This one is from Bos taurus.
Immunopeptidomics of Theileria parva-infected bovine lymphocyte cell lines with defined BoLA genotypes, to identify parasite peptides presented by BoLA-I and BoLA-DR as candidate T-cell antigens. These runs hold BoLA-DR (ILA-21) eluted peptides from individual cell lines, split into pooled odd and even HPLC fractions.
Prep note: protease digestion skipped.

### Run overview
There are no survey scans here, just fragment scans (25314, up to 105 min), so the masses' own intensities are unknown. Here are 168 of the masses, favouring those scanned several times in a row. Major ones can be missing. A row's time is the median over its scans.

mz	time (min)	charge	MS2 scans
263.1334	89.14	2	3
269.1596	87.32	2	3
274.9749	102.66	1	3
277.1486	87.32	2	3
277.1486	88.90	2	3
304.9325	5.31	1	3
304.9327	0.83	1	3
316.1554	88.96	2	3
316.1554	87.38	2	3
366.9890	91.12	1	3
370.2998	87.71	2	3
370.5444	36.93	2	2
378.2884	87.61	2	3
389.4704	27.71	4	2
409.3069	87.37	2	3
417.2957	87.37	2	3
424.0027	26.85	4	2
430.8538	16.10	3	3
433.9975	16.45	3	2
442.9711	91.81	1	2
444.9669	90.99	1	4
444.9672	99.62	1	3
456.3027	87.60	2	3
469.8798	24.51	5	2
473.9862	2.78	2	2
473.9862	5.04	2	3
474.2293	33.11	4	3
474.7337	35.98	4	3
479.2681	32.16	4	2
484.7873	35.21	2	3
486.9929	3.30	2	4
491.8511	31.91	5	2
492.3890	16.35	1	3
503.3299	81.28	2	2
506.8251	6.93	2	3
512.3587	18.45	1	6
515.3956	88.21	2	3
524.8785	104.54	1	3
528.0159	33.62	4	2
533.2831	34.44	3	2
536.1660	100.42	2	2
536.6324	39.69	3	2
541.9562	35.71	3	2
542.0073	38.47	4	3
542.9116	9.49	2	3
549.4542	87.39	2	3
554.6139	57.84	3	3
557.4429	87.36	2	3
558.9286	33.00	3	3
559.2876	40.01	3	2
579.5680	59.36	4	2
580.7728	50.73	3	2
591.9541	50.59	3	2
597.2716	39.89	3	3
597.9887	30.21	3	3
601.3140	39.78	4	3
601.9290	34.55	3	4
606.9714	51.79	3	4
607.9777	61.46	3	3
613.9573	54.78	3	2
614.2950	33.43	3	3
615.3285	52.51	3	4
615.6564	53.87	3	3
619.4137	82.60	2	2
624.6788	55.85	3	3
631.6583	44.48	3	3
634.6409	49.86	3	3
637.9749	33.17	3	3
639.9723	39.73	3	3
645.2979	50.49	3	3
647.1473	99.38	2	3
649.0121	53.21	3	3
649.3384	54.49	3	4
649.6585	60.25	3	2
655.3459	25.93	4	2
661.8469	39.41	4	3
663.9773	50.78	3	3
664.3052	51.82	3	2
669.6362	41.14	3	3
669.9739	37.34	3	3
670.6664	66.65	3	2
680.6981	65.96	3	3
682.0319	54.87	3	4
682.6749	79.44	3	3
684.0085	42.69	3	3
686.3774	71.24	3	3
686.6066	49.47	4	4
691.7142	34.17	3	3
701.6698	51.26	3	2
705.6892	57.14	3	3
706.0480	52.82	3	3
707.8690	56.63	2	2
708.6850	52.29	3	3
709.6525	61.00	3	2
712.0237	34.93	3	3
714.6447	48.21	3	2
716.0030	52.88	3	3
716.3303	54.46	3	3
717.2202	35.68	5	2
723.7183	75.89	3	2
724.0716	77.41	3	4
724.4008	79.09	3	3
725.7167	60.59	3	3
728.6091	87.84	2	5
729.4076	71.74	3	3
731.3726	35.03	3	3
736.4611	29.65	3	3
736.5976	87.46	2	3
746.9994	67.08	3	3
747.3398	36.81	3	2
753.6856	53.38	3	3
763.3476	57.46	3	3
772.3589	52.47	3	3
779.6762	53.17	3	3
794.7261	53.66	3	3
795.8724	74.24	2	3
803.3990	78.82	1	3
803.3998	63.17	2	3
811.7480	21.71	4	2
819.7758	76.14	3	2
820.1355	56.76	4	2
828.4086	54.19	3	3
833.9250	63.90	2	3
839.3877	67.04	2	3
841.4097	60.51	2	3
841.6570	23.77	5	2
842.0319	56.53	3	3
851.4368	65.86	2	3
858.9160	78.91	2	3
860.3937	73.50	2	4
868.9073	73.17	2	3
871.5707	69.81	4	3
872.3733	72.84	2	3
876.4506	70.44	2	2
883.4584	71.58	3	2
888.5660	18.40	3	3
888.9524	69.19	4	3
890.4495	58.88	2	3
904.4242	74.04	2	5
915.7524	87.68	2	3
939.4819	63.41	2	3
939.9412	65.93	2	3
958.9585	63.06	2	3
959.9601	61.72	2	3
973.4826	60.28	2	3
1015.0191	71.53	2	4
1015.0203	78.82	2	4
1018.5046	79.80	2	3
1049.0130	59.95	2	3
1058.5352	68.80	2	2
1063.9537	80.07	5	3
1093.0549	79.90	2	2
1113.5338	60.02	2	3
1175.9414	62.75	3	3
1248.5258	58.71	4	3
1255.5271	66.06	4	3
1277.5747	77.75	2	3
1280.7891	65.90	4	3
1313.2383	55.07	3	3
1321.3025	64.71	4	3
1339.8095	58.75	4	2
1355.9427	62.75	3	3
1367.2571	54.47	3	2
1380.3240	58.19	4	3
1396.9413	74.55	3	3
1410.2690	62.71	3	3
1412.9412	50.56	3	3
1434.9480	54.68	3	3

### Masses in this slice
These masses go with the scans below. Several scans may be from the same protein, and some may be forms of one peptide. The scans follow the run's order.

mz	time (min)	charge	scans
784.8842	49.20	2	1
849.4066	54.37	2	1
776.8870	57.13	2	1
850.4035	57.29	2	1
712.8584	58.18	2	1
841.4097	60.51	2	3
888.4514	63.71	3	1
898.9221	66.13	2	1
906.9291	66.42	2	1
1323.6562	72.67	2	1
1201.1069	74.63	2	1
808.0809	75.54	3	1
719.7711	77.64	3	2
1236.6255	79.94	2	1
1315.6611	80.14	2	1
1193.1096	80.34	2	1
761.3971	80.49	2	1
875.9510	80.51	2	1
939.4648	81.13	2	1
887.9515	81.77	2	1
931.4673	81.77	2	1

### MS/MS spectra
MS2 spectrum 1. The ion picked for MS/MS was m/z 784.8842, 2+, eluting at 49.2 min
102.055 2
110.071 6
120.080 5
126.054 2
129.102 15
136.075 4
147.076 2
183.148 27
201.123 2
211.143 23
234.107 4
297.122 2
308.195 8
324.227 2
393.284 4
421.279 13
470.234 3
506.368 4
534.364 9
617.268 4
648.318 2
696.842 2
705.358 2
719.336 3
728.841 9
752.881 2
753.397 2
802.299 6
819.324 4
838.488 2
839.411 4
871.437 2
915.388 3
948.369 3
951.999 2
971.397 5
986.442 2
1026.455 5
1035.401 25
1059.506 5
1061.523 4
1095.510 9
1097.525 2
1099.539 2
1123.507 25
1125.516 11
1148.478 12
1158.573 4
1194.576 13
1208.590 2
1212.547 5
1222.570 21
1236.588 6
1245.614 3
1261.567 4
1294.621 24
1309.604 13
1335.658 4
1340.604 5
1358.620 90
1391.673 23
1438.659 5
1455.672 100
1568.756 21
Rank 1: LPPLISESDM[+15.9949]HVSQ (prob. 99%)
Source protein: Cullin-associated NEDD8-dissociated protein 1 (CAND1, A7MBJ5)
Fragment matches:
102.055 immonium E
110.071 immonium H
147.076 y1
183.148 a2
201.123 int. IS
211.143 b2
234.107 y2
308.195 b3
324.227 int. PLI
393.284 a4
421.279 b4
470.234 y4
506.368 a5
534.364 b5
617.268 y5
719.336 y13-H2O^2+
752.881 prec-CH4SO^2+
802.299 y7-NH3
819.324 y7
948.369 y8
971.397 y9-CH4SO
1035.401 y9
1099.539 b10
1148.478 y10
1208.590 a11
1236.588 b11
1261.567 y11
1294.621 y12-CH4SO
1335.658 b12
1340.604 y12-H2O
1358.620 y12
1391.673 y13-CH4SO
1438.659 y13-NH3
1455.672 y13
1568.756 prec

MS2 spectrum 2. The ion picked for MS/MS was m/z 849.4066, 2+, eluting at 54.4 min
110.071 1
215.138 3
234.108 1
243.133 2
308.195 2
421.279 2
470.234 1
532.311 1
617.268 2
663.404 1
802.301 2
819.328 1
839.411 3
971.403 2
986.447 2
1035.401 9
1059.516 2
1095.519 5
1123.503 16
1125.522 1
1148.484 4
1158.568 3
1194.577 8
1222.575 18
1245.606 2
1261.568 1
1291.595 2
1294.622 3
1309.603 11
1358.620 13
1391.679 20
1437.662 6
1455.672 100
Relative to scan 1, the neutral mass is about 129.04 Da heavier. Recurring here: scan 1's y4, y5, y7, y9, y10, y11, y12 and y13. Moved by the same mass: scan 1's b5 to 663.404 (b6 here).
Rank 1: ELPPLISESDM[+15.9949]HVSQ (prob. 99%)
Source protein: Cullin-associated NEDD8-dissociated protein 1 (CAND1, A7MBJ5)
Fragment matches:
110.071 immonium H
215.138 a2
234.108 y2
243.133 b2
308.195 int. LPP
421.279 int. LPPL
470.234 y4
532.311 b5-H2O
617.268 y5
663.404 b6
802.301 y7-NH3
819.328 y7
971.403 y9-CH4SO
1035.401 y9
1148.484 y10
1261.568 y11
1294.622 y12-CH4SO
1358.620 y12
1391.679 y13-CH4SO
1437.662 y13-H2O
1455.672 y13

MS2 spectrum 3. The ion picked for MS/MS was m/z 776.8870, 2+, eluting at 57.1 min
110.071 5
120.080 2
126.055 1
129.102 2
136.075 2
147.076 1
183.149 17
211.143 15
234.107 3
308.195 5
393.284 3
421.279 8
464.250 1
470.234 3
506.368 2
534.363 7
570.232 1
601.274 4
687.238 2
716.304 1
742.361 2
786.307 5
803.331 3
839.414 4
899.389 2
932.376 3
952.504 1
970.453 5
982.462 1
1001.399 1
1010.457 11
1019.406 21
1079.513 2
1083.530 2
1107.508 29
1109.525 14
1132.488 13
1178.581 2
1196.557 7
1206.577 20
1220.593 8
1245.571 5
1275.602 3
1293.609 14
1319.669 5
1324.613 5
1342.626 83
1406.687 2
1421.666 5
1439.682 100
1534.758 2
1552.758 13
Compared with scan 1, the neutral mass is about 15.99 Da lighter. Recurring here: scan 1's b2, b3, b4, b5, y1, y2 and y4. Shifted by that mass: that scan's b10 to 1083.530, b11 to 1220.593, b12 to 1319.669, y5 to 601.274, y7 to 803.331.
Rank 1: LPPLISESDMHVSQ (prob. 99%)
Source protein: Cullin-associated NEDD8-dissociated protein 1 (CAND1, A7MBJ5)
Fragment matches:
110.071 immonium H
147.076 y1
183.149 a2
211.143 b2
234.107 y2
308.195 b3
393.284 a4
421.279 b4
470.234 y4
506.368 a5
534.363 b5
601.274 y5
716.304 y6
786.307 y7-NH3
803.331 y7
932.376 y8
952.504 b9
1001.399 y9-H2O
1019.406 y9
1083.530 b10
1132.488 y10
1220.593 b11
1245.571 y11
1319.669 b12
1324.613 y12-H2O
1342.626 y12
1406.687 b13
1421.666 y13-H2O
1439.682 y13
1552.758 prec

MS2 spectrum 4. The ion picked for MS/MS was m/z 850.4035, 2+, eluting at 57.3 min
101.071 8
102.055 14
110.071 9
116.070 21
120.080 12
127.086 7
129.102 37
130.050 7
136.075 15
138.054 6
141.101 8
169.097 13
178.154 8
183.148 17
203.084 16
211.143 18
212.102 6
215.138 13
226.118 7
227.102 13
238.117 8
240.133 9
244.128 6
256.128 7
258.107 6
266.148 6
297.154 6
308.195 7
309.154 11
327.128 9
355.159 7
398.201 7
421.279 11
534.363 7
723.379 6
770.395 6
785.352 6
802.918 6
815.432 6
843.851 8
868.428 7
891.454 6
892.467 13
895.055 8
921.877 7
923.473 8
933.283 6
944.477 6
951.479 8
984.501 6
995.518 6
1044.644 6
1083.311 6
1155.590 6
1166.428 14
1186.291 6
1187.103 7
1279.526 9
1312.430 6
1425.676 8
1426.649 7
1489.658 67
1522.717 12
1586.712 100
Relative to scan 1, the neutral mass is about 131.04 Da heavier. Recurring here: scan 1's b2, b3, b4 and b5. Shifted by that mass: that scan's y10 to 1279.526 (y11 here), y12 to 1489.658 (y13 here), y13 to 1586.712 (y14 here).
Rank 1: LPPLISESDM[+15.9949]HVSQM (prob. 90%)
Source protein: Cullin-associated NEDD8-dissociated protein 1 (CAND1, A7MBJ5)
Fragment matches:
101.071 immonium Q
102.055 immonium E
110.071 immonium H
183.148 a2
211.143 b2
308.195 b3
421.279 b4
534.363 b5
785.352 y14-NH3^2+
1279.526 y11
1489.658 y13
1522.717 y14-CH4SO
1586.712 y14

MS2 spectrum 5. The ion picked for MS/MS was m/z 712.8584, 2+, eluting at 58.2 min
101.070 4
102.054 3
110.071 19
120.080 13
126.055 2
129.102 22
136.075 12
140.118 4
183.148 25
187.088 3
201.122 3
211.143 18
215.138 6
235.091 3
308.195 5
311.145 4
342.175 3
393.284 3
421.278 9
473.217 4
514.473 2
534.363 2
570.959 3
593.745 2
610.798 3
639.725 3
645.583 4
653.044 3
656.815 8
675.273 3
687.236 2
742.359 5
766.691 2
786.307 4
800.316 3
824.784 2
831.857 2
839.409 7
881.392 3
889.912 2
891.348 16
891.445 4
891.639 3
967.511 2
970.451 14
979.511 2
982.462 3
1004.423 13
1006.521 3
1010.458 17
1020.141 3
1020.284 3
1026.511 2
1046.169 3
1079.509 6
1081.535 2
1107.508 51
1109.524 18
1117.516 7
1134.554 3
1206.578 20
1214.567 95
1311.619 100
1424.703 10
Relative to scan 3, the neutral mass is about 128.06 Da lighter. Shared peaks include that scan's b2, b3, b4 and b5. Moved by the same mass: scan 3's y4 to 342.175 (y3 here), y5 to 473.217 (y4 here), y7 to 675.273 (y6 here), y9 to 891.348 (y8 here), y10 to 1004.423 (y9 here).
Rank 1: LPPLISESDMHVS (prob. 99%)
Source protein: Cullin-associated NEDD8-dissociated protein 1 (CAND1, A7MBJ5)
Fragment matches:
102.054 immonium E
110.071 immonium H
183.148 a2
201.122 int. IS
211.143 b2
308.195 b3
342.175 y3
393.284 a4
421.278 b4
473.217 y4
534.363 b5
610.798 b11^2+
675.273 y6
786.307 y7-H2O
891.348 y8
1004.423 y9
1117.516 y10
1214.567 y11
1311.619 y12
1424.703 prec

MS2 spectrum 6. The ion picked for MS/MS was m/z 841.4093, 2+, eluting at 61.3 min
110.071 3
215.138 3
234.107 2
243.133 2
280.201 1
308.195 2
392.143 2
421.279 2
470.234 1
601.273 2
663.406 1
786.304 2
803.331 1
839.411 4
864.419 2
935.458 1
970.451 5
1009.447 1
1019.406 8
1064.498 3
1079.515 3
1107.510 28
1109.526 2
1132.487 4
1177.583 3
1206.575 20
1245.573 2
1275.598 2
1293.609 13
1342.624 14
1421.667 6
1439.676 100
Against scan 2, this peptide measures about 15.99 Da lighter. Recurring here: that scan's b2, b6, y2 and y4. Shifted by that mass: scan 2's y5 to 601.273, y7 to 803.331, y9 to 1019.406, y10 to 1132.487, y11 to 1245.573.
Rank 1: ELPPLISESDMHVSQ (prob. 99%)
Source protein: Cullin-associated NEDD8-dissociated protein 1 (CAND1, A7MBJ5)
Fragment matches:
110.071 immonium H
215.138 a2
234.107 y2
243.133 b2
308.195 int. LPP
421.279 int. LPPL
470.234 y4
601.273 y5
663.406 b6
786.304 y7-NH3
803.331 y7
1019.406 y9
1132.487 y10
1245.573 y11
1342.624 y12
1421.667 y13-H2O
1439.676 y13

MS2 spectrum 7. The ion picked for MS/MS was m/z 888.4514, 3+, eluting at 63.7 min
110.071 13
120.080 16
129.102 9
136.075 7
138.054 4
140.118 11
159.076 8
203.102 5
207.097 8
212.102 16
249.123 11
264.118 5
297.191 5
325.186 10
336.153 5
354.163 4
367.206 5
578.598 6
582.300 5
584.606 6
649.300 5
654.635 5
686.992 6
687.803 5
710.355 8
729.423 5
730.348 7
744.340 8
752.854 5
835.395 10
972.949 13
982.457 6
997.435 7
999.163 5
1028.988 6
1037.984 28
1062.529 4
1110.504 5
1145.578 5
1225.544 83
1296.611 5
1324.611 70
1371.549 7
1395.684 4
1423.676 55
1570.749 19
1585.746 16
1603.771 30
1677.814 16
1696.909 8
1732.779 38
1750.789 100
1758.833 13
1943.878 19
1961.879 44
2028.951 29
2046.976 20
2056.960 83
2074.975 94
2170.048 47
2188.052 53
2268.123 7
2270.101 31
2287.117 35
Rank 1: QPDKSRGQESDYIVM[+15.9949]PNILVLSAS (prob. 90%)
Source protein: Scavenger receptor class B member 1 (SCARB1, O18824)
Fragment matches:
136.075 immonium Y
159.076 y2-H2O
212.102 int. PN
264.118 y3
325.186 int. PNI
687.803 b12-NH3^2+
744.340 b13-NH3^2+
752.854 b13^2+
972.949 b17-NH3^2+
1028.988 b18-H2O^2+
1037.984 b18^2+
1585.746 b14-H2O
1603.771 b14
1732.779 b15-H2O
1750.789 b15
1943.878 b17-H2O
1961.879 b17
2046.976 a18
2056.960 b18-H2O
2074.975 b18
2170.048 b19-H2O
2188.052 b19
2270.101 b20-NH3
2287.117 b20

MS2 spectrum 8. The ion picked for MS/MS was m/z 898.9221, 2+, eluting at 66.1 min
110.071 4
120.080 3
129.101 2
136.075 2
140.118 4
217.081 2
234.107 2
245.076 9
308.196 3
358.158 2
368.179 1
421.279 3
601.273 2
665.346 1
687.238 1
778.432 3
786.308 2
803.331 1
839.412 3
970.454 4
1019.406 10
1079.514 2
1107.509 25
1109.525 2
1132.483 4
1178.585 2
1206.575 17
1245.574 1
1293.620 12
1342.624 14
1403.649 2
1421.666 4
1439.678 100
Relative to scan 6, this peptide measures about 115.03 Da heavier. The peaks in common include scan 6's y2, y5, y7, y9, y10, y11, y12 and y13. Shifted by that mass: scan 6's b2 to 358.158 (b3 here), b6 to 778.432 (b7 here).
Rank 1: DELPPLISESDMHVSQ (prob. 99%)
Source protein: Cullin-associated NEDD8-dissociated protein 1 (CAND1, A7MBJ5)
Fragment matches:
110.071 immonium H
217.081 a2
234.107 y2
245.076 b2
308.196 int. LPP
358.158 b3
421.279 int. LPPL
601.273 y5
665.346 b6
778.432 b7
786.308 y7-NH3
803.331 y7
1019.406 y9
1132.483 y10
1245.574 y11
1342.624 y12
1421.666 y13-H2O
1439.678 y13

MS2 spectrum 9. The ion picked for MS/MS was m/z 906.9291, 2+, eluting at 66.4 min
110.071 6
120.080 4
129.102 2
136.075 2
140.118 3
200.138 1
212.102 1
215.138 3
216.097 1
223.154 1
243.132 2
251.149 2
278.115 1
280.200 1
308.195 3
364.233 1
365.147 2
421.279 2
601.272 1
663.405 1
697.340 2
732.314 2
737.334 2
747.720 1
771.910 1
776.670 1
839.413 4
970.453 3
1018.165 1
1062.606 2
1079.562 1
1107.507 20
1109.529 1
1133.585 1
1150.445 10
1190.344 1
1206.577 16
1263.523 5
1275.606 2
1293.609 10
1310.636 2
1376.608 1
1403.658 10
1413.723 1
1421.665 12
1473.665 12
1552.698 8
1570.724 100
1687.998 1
Against scan 6, the neutral mass is about 131.04 Da heavier. Shared peaks include scan 6's b2 and b6. Moved by the same mass: that scan's y2 to 365.147 (y3 here), y4 to 601.272 (y5 here), y5 to 732.314 (y6 here), y9 to 1150.445 (y10 here), y10 to 1263.523 (y11 here).
Rank 1: ELPPLISESDMHVSQM (prob. 99%)
Source protein: Cullin-associated NEDD8-dissociated protein 1 (CAND1, A7MBJ5)
Fragment matches:
110.071 immonium H
215.138 a2
216.097 int. SQ
243.132 b2
278.115 y2
308.195 int. LPP
365.147 y3
421.279 int. LPPL
601.272 y5
663.405 b6
732.314 y6
737.334 y13^2+
1150.445 y10
1263.523 y11
1376.608 y12
1473.665 y13
1552.698 y14-H2O
1570.724 y14

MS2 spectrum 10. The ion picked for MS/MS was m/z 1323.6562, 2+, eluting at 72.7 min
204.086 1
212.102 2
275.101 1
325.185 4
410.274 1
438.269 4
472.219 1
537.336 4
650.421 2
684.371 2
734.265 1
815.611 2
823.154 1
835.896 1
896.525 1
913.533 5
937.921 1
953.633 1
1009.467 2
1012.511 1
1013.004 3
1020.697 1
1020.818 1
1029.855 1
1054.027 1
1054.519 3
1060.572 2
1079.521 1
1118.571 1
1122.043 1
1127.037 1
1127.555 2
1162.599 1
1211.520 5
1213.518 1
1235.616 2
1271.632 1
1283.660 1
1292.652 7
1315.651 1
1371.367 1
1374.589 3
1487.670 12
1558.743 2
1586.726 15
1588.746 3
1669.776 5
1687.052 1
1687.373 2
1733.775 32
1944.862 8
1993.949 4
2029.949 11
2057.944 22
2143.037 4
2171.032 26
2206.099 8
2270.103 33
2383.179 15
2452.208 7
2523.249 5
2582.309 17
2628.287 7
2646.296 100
Against scan 7, this peptide measures about 17.03 Da lighter. Moved by the same mass: that scan's b14 to 1586.726, b15 to 1733.775, b17 to 1944.862, b18 to 2057.944, b19 to 2171.032.
Rank 1: [-17.0265]-QPDKSRGQESDYIVM[+15.9949]PNILVLSAS (prob. 99%)
Source protein: Scavenger receptor class B member 1 (SCARB1, O18824)
Fragment matches:
212.102 int. PN
325.185 int. PNI
438.269 int. PNIL
472.219 int. M[+15.9949]PNI
537.336 int. PNILV
650.421 int. PNILVL
913.533 y9
1009.467 b9
1054.519 y19^2+
1060.572 y10
1127.037 b20-NH3^2+
1211.520 b11
1235.616 b22^2+
1374.589 b12
1487.670 b13
1558.743 a14
1586.726 b14
1669.776 b15-CH4SO
1733.775 b15
1944.862 b17
1993.949 b18-CH4SO
2029.949 a18
2057.944 b18
2143.037 a19
2171.032 b19
2206.099 b20-CH4SO
2270.103 b20
2383.179 b21
2452.208 b22-H2O
2523.249 b23-H2O
2646.296 prec

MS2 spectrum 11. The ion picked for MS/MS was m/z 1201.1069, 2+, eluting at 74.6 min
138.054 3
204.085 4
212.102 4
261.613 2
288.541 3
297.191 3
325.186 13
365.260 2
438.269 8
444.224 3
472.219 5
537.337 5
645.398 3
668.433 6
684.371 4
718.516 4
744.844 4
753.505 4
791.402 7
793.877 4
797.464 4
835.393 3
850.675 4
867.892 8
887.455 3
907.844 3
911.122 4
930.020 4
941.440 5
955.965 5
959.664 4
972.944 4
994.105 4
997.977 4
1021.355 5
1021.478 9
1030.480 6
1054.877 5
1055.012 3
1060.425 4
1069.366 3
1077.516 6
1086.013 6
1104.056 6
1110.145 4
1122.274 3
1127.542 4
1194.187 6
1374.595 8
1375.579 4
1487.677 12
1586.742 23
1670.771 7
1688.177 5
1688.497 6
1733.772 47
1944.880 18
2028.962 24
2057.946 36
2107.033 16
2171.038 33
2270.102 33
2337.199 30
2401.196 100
Relative to scan 10, the neutral mass is about 245.10 Da lighter. Shared peaks include scan 10's b12, b13, b14, b15, b17, b18, b19 and b20. Moved by the same mass: that scan's y9 to 668.433 (y6 here).
Rank 1: [-17.0265]-QPDKSRGQESDYIVM[+15.9949]PNILVL (prob. 90%)
Source protein: Scavenger receptor class B member 1 (SCARB1, O18824)
Fragment matches:
325.186 int. PNI
438.269 int. PNIL
472.219 int. M[+15.9949]PNI
537.337 int. PNILV
668.433 y6
793.877 b14^2+
972.944 b17^2+
1077.516 b19-NH3^2+
1086.013 b19^2+
1374.595 b12
1487.677 b13
1586.742 b14
1733.772 b15
1944.880 b17
2057.946 b18
2107.033 b19-CH4SO
2171.038 b19
2270.102 b20
2401.196 prec

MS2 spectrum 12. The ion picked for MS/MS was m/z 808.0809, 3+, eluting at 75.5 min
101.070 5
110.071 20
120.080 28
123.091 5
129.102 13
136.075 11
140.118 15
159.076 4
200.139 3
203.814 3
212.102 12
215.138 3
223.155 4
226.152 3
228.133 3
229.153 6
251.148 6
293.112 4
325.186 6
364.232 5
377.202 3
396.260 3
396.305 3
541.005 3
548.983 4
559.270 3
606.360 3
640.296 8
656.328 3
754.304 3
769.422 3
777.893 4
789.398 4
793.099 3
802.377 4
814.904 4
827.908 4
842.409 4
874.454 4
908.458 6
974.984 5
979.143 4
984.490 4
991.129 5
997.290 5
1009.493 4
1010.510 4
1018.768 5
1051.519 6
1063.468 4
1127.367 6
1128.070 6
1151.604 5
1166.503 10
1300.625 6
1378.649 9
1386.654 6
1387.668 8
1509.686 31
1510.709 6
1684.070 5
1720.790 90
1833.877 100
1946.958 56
Compared with scan 7, this peptide measures about 241.11 Da lighter. Shifted by that mass: that scan's b15 to 1509.686 (b13 here), b17 to 1720.790 (b15 here), b18 to 1833.877 (b16 here), b19 to 1946.958 (b17 here).
Rank 1: DKSRGQESDYIVMPNILVLSAS (prob. 90%)
Source protein: Scavenger receptor class B member 1 (SCARB1, O18824)
Fragment matches:
101.070 immonium Q
136.075 immonium Y
159.076 y2-H2O
200.139 int. NI-CO
212.102 int. PN
228.133 int. NI
325.186 int. PNI
377.202 y4
640.296 b11^2+
1166.503 b10
1378.649 b12
1509.686 b13
1720.790 b15
1833.877 b16
1946.958 b17

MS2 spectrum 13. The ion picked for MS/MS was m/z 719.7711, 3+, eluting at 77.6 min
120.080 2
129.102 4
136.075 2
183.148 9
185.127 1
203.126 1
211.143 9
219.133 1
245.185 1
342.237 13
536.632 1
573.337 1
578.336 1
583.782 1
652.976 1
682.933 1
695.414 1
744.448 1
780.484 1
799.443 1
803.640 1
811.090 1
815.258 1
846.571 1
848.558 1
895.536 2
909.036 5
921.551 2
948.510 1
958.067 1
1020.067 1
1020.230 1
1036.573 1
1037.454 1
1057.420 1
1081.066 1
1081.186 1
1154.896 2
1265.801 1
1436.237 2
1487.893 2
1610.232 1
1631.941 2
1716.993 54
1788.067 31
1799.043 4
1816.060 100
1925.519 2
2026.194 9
Rank 1: IAGSPLKIDLRPVLGEGVPIL (prob. 90%)
Source protein: Cullin-associated NEDD8-dissociated protein 1 (CAND1, A7MBJ5)
Fragment matches:
183.148 int. PL-CO
185.127 b2
211.143 int. PL
245.185 y2
342.237 y3
1716.993 b17
1788.067 a18
1799.043 b18-NH3
1816.060 b18
2026.194 b20

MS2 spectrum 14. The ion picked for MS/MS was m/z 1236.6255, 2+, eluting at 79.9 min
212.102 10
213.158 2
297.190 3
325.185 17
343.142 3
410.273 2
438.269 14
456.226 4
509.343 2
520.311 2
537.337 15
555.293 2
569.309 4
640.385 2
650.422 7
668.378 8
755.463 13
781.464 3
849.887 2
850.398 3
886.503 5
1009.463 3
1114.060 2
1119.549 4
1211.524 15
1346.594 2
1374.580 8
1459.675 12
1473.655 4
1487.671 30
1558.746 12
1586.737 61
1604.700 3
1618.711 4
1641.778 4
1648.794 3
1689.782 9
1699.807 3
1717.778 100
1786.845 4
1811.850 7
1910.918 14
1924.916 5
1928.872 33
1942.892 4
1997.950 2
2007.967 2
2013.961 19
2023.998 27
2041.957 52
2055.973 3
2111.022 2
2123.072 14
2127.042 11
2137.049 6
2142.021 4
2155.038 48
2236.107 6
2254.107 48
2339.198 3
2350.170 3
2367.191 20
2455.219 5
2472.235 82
Compared with scan 11, the neutral mass is about 71.04 Da heavier. The peaks in common include scan 11's b12, b13 and b14.
Rank 1: [-17.0265]-QPDKSRGQESDYIVMPNILVLS (prob. 99%)
Source protein: Scavenger receptor class B member 1 (SCARB1, O18824)
Fragment matches:
212.102 int. PN
213.158 int. IV
325.185 int. PNI
343.142 int. MPN
438.269 int. PNIL
456.226 int. MPNI
537.337 int. PNILV
650.422 int. PNILVL
755.463 y7
886.503 y8
1009.463 b9
1211.524 b11
1346.594 a12
1374.580 b12
1459.675 a13
1487.671 b13
1558.746 a14
1586.737 b14
1689.782 a15
1717.778 b15
1928.872 b17
2013.961 a18
2041.957 b18
2127.042 a19
2155.038 b19
2236.107 b20-H2O
2254.107 b20
2339.198 a21
2350.170 b21-NH3
2367.191 b21
2472.235 prec

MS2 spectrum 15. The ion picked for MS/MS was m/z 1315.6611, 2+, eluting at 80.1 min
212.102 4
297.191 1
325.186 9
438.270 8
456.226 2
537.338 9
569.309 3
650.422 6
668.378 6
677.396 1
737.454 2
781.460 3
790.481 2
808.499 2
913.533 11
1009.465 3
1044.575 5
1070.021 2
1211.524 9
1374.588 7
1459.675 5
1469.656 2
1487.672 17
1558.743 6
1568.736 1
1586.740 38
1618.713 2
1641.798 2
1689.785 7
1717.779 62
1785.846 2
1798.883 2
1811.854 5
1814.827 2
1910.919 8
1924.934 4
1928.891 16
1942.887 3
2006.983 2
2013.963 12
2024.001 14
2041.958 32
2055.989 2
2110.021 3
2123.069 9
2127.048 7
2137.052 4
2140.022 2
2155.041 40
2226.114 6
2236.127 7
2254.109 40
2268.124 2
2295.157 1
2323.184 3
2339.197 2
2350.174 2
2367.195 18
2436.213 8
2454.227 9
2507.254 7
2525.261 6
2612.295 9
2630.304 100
Compared with scan 10, the neutral mass is about 15.99 Da lighter. The peaks in common include scan 10's b9, b11, b12, b13, b14 and y9. Shifted by that mass: that scan's b15 to 1717.779, b17 to 1928.891, b18 to 2041.958, b19 to 2155.041, b20 to 2254.109.
Rank 1: [-17.0265]-QPDKSRGQESDYIVMPNILVLSAS (prob. 99%)
Source protein: Scavenger receptor class B member 1 (SCARB1, O18824)
Fragment matches:
212.102 int. PN
325.186 int. PNI
438.270 int. PNIL
456.226 int. MPNI
537.338 int. PNILV
650.422 int. PNILVL
913.533 y9
1009.465 b9
1044.575 y10
1211.524 b11
1374.588 b12
1459.675 a13
1469.656 b13-H2O
1487.672 b13
1558.743 a14
1568.736 b14-H2O
1586.740 b14
1689.785 a15
1717.779 b15
1814.827 b16
1928.891 b17
2013.963 a18
2041.958 b18
2127.048 a19
2155.041 b19
2226.114 a20
2254.109 b20
2339.197 a21
2350.174 b21-NH3
2367.195 b21
2436.213 b22-H2O
2454.227 b22
2507.254 b23-H2O
2525.261 b23
2630.304 prec

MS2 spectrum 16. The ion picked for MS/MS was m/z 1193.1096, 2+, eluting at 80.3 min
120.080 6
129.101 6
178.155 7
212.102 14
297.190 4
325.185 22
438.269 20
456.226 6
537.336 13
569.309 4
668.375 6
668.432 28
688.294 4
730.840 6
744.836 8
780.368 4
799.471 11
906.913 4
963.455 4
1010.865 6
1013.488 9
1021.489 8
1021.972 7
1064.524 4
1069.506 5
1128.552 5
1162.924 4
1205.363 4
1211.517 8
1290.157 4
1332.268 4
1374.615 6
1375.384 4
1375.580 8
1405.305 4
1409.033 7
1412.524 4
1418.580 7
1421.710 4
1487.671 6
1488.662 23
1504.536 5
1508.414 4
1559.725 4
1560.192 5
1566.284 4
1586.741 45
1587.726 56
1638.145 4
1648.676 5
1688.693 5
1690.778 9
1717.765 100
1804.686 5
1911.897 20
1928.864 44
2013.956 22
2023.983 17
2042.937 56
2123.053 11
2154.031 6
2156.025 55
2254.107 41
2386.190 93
Relative to scan 11, this peptide measures about 15.99 Da lighter. The peaks in common include that scan's b12, b13, b14 and y6. Moved by the same mass: scan 11's b15 to 1717.765, b17 to 1928.864, b20 to 2254.107.
Rank 1: [-17.0265]-QPDKSRGQESDYIVMPNILVL (prob. 90%)
Source protein: Scavenger receptor class B member 1 (SCARB1, O18824)
Fragment matches:
325.185 int. PNI
438.269 int. PNIL
456.226 int. MPNI
537.336 int. PNILV
668.432 y6
799.471 y7
1021.489 b18^2+
1069.506 b19-NH3^2+
1211.517 b11
1374.615 b12
1487.671 b13
1586.741 b14
1717.765 b15
1928.864 b17
2023.983 b18-H2O
2254.107 b20

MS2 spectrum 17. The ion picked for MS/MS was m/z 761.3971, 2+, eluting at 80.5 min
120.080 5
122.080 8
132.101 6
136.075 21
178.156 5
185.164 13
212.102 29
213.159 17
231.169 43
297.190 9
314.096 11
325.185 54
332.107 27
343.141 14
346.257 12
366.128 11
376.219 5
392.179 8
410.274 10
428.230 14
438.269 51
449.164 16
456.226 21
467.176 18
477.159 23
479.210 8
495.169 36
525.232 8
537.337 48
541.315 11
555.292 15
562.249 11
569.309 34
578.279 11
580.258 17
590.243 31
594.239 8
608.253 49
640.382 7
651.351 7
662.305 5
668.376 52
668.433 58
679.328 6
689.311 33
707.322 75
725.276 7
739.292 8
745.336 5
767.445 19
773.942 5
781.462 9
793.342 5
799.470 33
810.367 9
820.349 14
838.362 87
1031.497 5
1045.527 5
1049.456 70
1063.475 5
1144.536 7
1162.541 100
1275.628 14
Against scan 11, the neutral mass is about 879.42 Da lighter. The peaks in common include that scan's y6. Shifted by that mass: that scan's b12 to 495.169 (b4 here), b13 to 608.253 (b5 here), b14 to 707.322 (b6 here).
Rank 1: ESDYIVM[+15.9949]PNILVL (prob. 99%)
Source protein: Scavenger receptor class B member 1 (SCARB1, O18824)
Fragment matches:
132.101 y1
136.075 immonium Y
213.159 y2-H2O
231.169 y2
314.096 b3-H2O
325.185 int. PNI
332.107 b3
366.128 int. SDY
376.219 int. YIV
392.179 int. DYI
438.269 int. PNIL
467.176 a4
477.159 b4-H2O
479.210 int. SDYI
495.169 b4
537.337 int. PNILV
580.258 a5
590.243 b5-H2O
608.253 b5
668.433 y6
679.328 a6
689.311 b6-H2O
707.322 b6

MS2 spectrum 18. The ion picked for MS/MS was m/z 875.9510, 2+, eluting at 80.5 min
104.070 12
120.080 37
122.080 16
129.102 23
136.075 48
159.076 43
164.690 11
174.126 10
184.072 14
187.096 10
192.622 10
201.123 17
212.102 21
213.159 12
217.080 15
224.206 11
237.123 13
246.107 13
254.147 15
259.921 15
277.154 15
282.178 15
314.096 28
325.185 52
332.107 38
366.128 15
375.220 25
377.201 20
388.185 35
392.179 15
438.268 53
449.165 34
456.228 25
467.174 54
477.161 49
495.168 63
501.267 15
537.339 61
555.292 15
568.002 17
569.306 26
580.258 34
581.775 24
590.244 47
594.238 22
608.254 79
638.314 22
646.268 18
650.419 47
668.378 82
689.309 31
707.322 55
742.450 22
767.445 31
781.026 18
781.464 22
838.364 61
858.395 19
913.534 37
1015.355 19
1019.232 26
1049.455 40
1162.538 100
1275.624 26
Relative to scan 12, the neutral mass is about 671.33 Da lighter. The peaks in common include scan 12's y4. Moved by the same mass: that scan's b10 to 495.168 (b4 here), b12 to 707.322 (b6 here), b13 to 838.364 (b7 here), b15 to 1049.455 (b9 here), b16 to 1162.538 (b10 here).
Rank 1: ESDYIVMPNILVLSAS (prob. 99%)
Source protein: Scavenger receptor class B member 1 (SCARB1, O18824)
Fragment matches:
136.075 immonium Y
159.076 y2-H2O
201.123 int. LS
212.102 int. PN
213.159 int. IV
217.080 b2
246.107 y3-H2O
277.154 int. YI
314.096 b3-H2O
325.185 int. PNI
332.107 b3
366.128 int. SDY
377.201 y4
392.179 int. DYI
438.268 int. PNIL
456.228 int. MPNI
467.174 a4
477.161 b4-H2O
495.168 b4
537.339 int. PNILV
580.258 a5
590.244 b5-H2O
608.254 b5
650.419 int. PNILVL
689.309 b6-H2O
707.322 b6
838.364 b7
913.534 y9
1049.455 b9
1162.538 b10
1275.624 b11

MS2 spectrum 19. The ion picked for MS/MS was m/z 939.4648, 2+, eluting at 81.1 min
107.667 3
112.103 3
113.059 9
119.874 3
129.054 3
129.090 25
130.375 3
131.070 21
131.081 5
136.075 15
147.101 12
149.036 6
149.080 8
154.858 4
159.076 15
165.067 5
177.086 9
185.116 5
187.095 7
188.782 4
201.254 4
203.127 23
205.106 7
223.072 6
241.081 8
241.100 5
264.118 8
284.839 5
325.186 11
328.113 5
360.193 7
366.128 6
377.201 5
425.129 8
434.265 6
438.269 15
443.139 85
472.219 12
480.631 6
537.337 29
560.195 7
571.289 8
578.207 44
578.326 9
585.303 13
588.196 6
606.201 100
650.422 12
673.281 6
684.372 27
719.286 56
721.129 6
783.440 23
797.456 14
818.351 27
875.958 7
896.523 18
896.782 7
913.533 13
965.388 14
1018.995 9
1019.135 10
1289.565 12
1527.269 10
Against scan 10, this peptide measures about 768.38 Da lighter. Recurring here: that scan's y9. Shifted by that mass: scan 10's b9 to 241.081 (b2 here), b11 to 443.139 (b4 here), b12 to 606.201 (b5 here), b13 to 719.286 (b6 here), b14 to 818.351 (b7 here).
Rank 1: [-17.0265]-QESDYIVM[+15.9949]PNILVLSAS (prob. 99%)
Source protein: Scavenger receptor class B member 1 (SCARB1, O18824)
Fragment matches:
136.075 immonium Y
159.076 y2-H2O
177.086 y2
223.072 b2-H2O
241.081 b2
264.118 y3
325.186 int. PNI
328.113 b3
360.193 int. IVM[+15.9949]
366.128 int. SDY
377.201 y4
425.129 b4-H2O
438.269 int. PNIL
443.139 b4
472.219 int. M[+15.9949]PNI
537.337 int. PNILV
578.207 a5
588.196 b5-H2O
606.201 b5
650.422 int. PNILVL
719.286 b6
818.351 b7
913.533 y9
965.388 b8
1289.565 b11

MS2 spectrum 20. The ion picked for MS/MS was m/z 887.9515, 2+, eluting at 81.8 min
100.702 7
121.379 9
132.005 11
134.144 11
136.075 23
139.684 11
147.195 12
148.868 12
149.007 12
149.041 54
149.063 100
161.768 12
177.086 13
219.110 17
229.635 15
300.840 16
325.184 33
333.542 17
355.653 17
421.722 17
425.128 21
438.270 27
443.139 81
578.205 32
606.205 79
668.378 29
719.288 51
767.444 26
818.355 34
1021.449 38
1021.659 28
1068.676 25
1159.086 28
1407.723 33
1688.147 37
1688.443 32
Against scan 19, this peptide measures about 103.03 Da lighter. Shared peaks include scan 19's b4, b5, b6 and b7.
Rank 1: [-17.0265]-QESDYIVMPNILVLSA (prob. 90%)
Source protein: Scavenger receptor class B member 1 (SCARB1, O18824)
Fragment matches:
136.075 immonium Y
177.086 y2
325.184 int. PNI
425.128 b4-H2O
438.270 int. PNIL
443.139 b4
578.205 a5
606.205 b5
719.288 b6
818.355 b7

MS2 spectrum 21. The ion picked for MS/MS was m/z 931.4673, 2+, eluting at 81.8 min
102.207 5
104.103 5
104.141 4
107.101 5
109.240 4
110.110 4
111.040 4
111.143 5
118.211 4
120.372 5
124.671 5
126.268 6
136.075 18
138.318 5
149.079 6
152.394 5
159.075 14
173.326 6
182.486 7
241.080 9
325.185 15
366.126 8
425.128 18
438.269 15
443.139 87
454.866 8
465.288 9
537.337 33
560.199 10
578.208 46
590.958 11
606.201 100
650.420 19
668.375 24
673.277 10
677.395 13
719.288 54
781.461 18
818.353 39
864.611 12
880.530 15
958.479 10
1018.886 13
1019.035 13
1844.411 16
Compared with scan 19, the neutral mass is about 15.99 Da lighter. The peaks in common include scan 19's b2, b4, b5, b6 and b7.
Rank 1: [-17.0265]-QESDYIVMPNILVLSAS (prob. 90%)
Source protein: Scavenger receptor class B member 1 (SCARB1, O18824)
Fragment matches:
136.075 immonium Y
159.075 y2-H2O
241.080 b2
325.185 int. PNI
366.126 int. SDY
425.128 b4-H2O
438.269 int. PNIL
443.139 b4
537.337 int. PNILV
578.208 a5
606.201 b5
650.420 int. PNILVL
719.288 b6
818.353 b7

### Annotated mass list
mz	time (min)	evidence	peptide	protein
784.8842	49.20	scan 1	LPPLISESDM[+15.9949]HVSQ	CAND1
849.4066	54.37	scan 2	ELPPLISESDM[+15.9949]HVSQ	CAND1
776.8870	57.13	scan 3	LPPLISESDMHVSQ	CAND1
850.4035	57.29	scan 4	LPPLISESDM[+15.9949]HVSQM	CAND1
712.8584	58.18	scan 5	LPPLISESDMHVS	CAND1
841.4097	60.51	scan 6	ELPPLISESDMHVSQ	CAND1
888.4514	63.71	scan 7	QPDKSRGQESDYIVM[+15.9949]PNILVLSAS	SCARB1
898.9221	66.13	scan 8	DELPPLISESDMHVSQ	CAND1
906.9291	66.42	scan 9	ELPPLISESDMHVSQM	CAND1
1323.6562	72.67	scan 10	[-17.0265]-QPDKSRGQESDYIVM[+15.9949]PNILVLSAS	SCARB1
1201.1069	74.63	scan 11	[-17.0265]-QPDKSRGQESDYIVM[+15.9949]PNILVL	SCARB1
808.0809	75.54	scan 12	DKSRGQESDYIVMPNILVLSAS	SCARB1
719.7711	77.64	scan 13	IAGSPLKIDLRPVLGEGVPIL	CAND1
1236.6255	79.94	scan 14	[-17.0265]-QPDKSRGQESDYIVMPNILVLS	SCARB1
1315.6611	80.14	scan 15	[-17.0265]-QPDKSRGQESDYIVMPNILVLSAS	SCARB1
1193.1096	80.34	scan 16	[-17.0265]-QPDKSRGQESDYIVMPNILVL	SCARB1
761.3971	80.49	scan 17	ESDYIVM[+15.9949]PNILVL	SCARB1
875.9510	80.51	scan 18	ESDYIVMPNILVLSAS	SCARB1
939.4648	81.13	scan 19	[-17.0265]-QESDYIVM[+15.9949]PNILVLSAS	SCARB1
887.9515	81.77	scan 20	[-17.0265]-QESDYIVMPNILVLSA	SCARB1
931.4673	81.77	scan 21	[-17.0265]-QESDYIVMPNILVLSAS	SCARB1

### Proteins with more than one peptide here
- Scans 1, 2, 3, 4, 5, 6, 8, 9 and 13: 7 peptides of Cullin-associated NEDD8-dissociated protein 1 (CAND1, A7MBJ5). These scans cover residues 635-655 and 695-711 of its 1230 residues.
- Scans 7, 10, 11, 12, 14, 15, 16, 17, 18, 19, 20 and 21: 8 peptides of Scavenger receptor class B member 1 (SCARB1, O18824). These scans cover residues 122-145 of its 509 residues.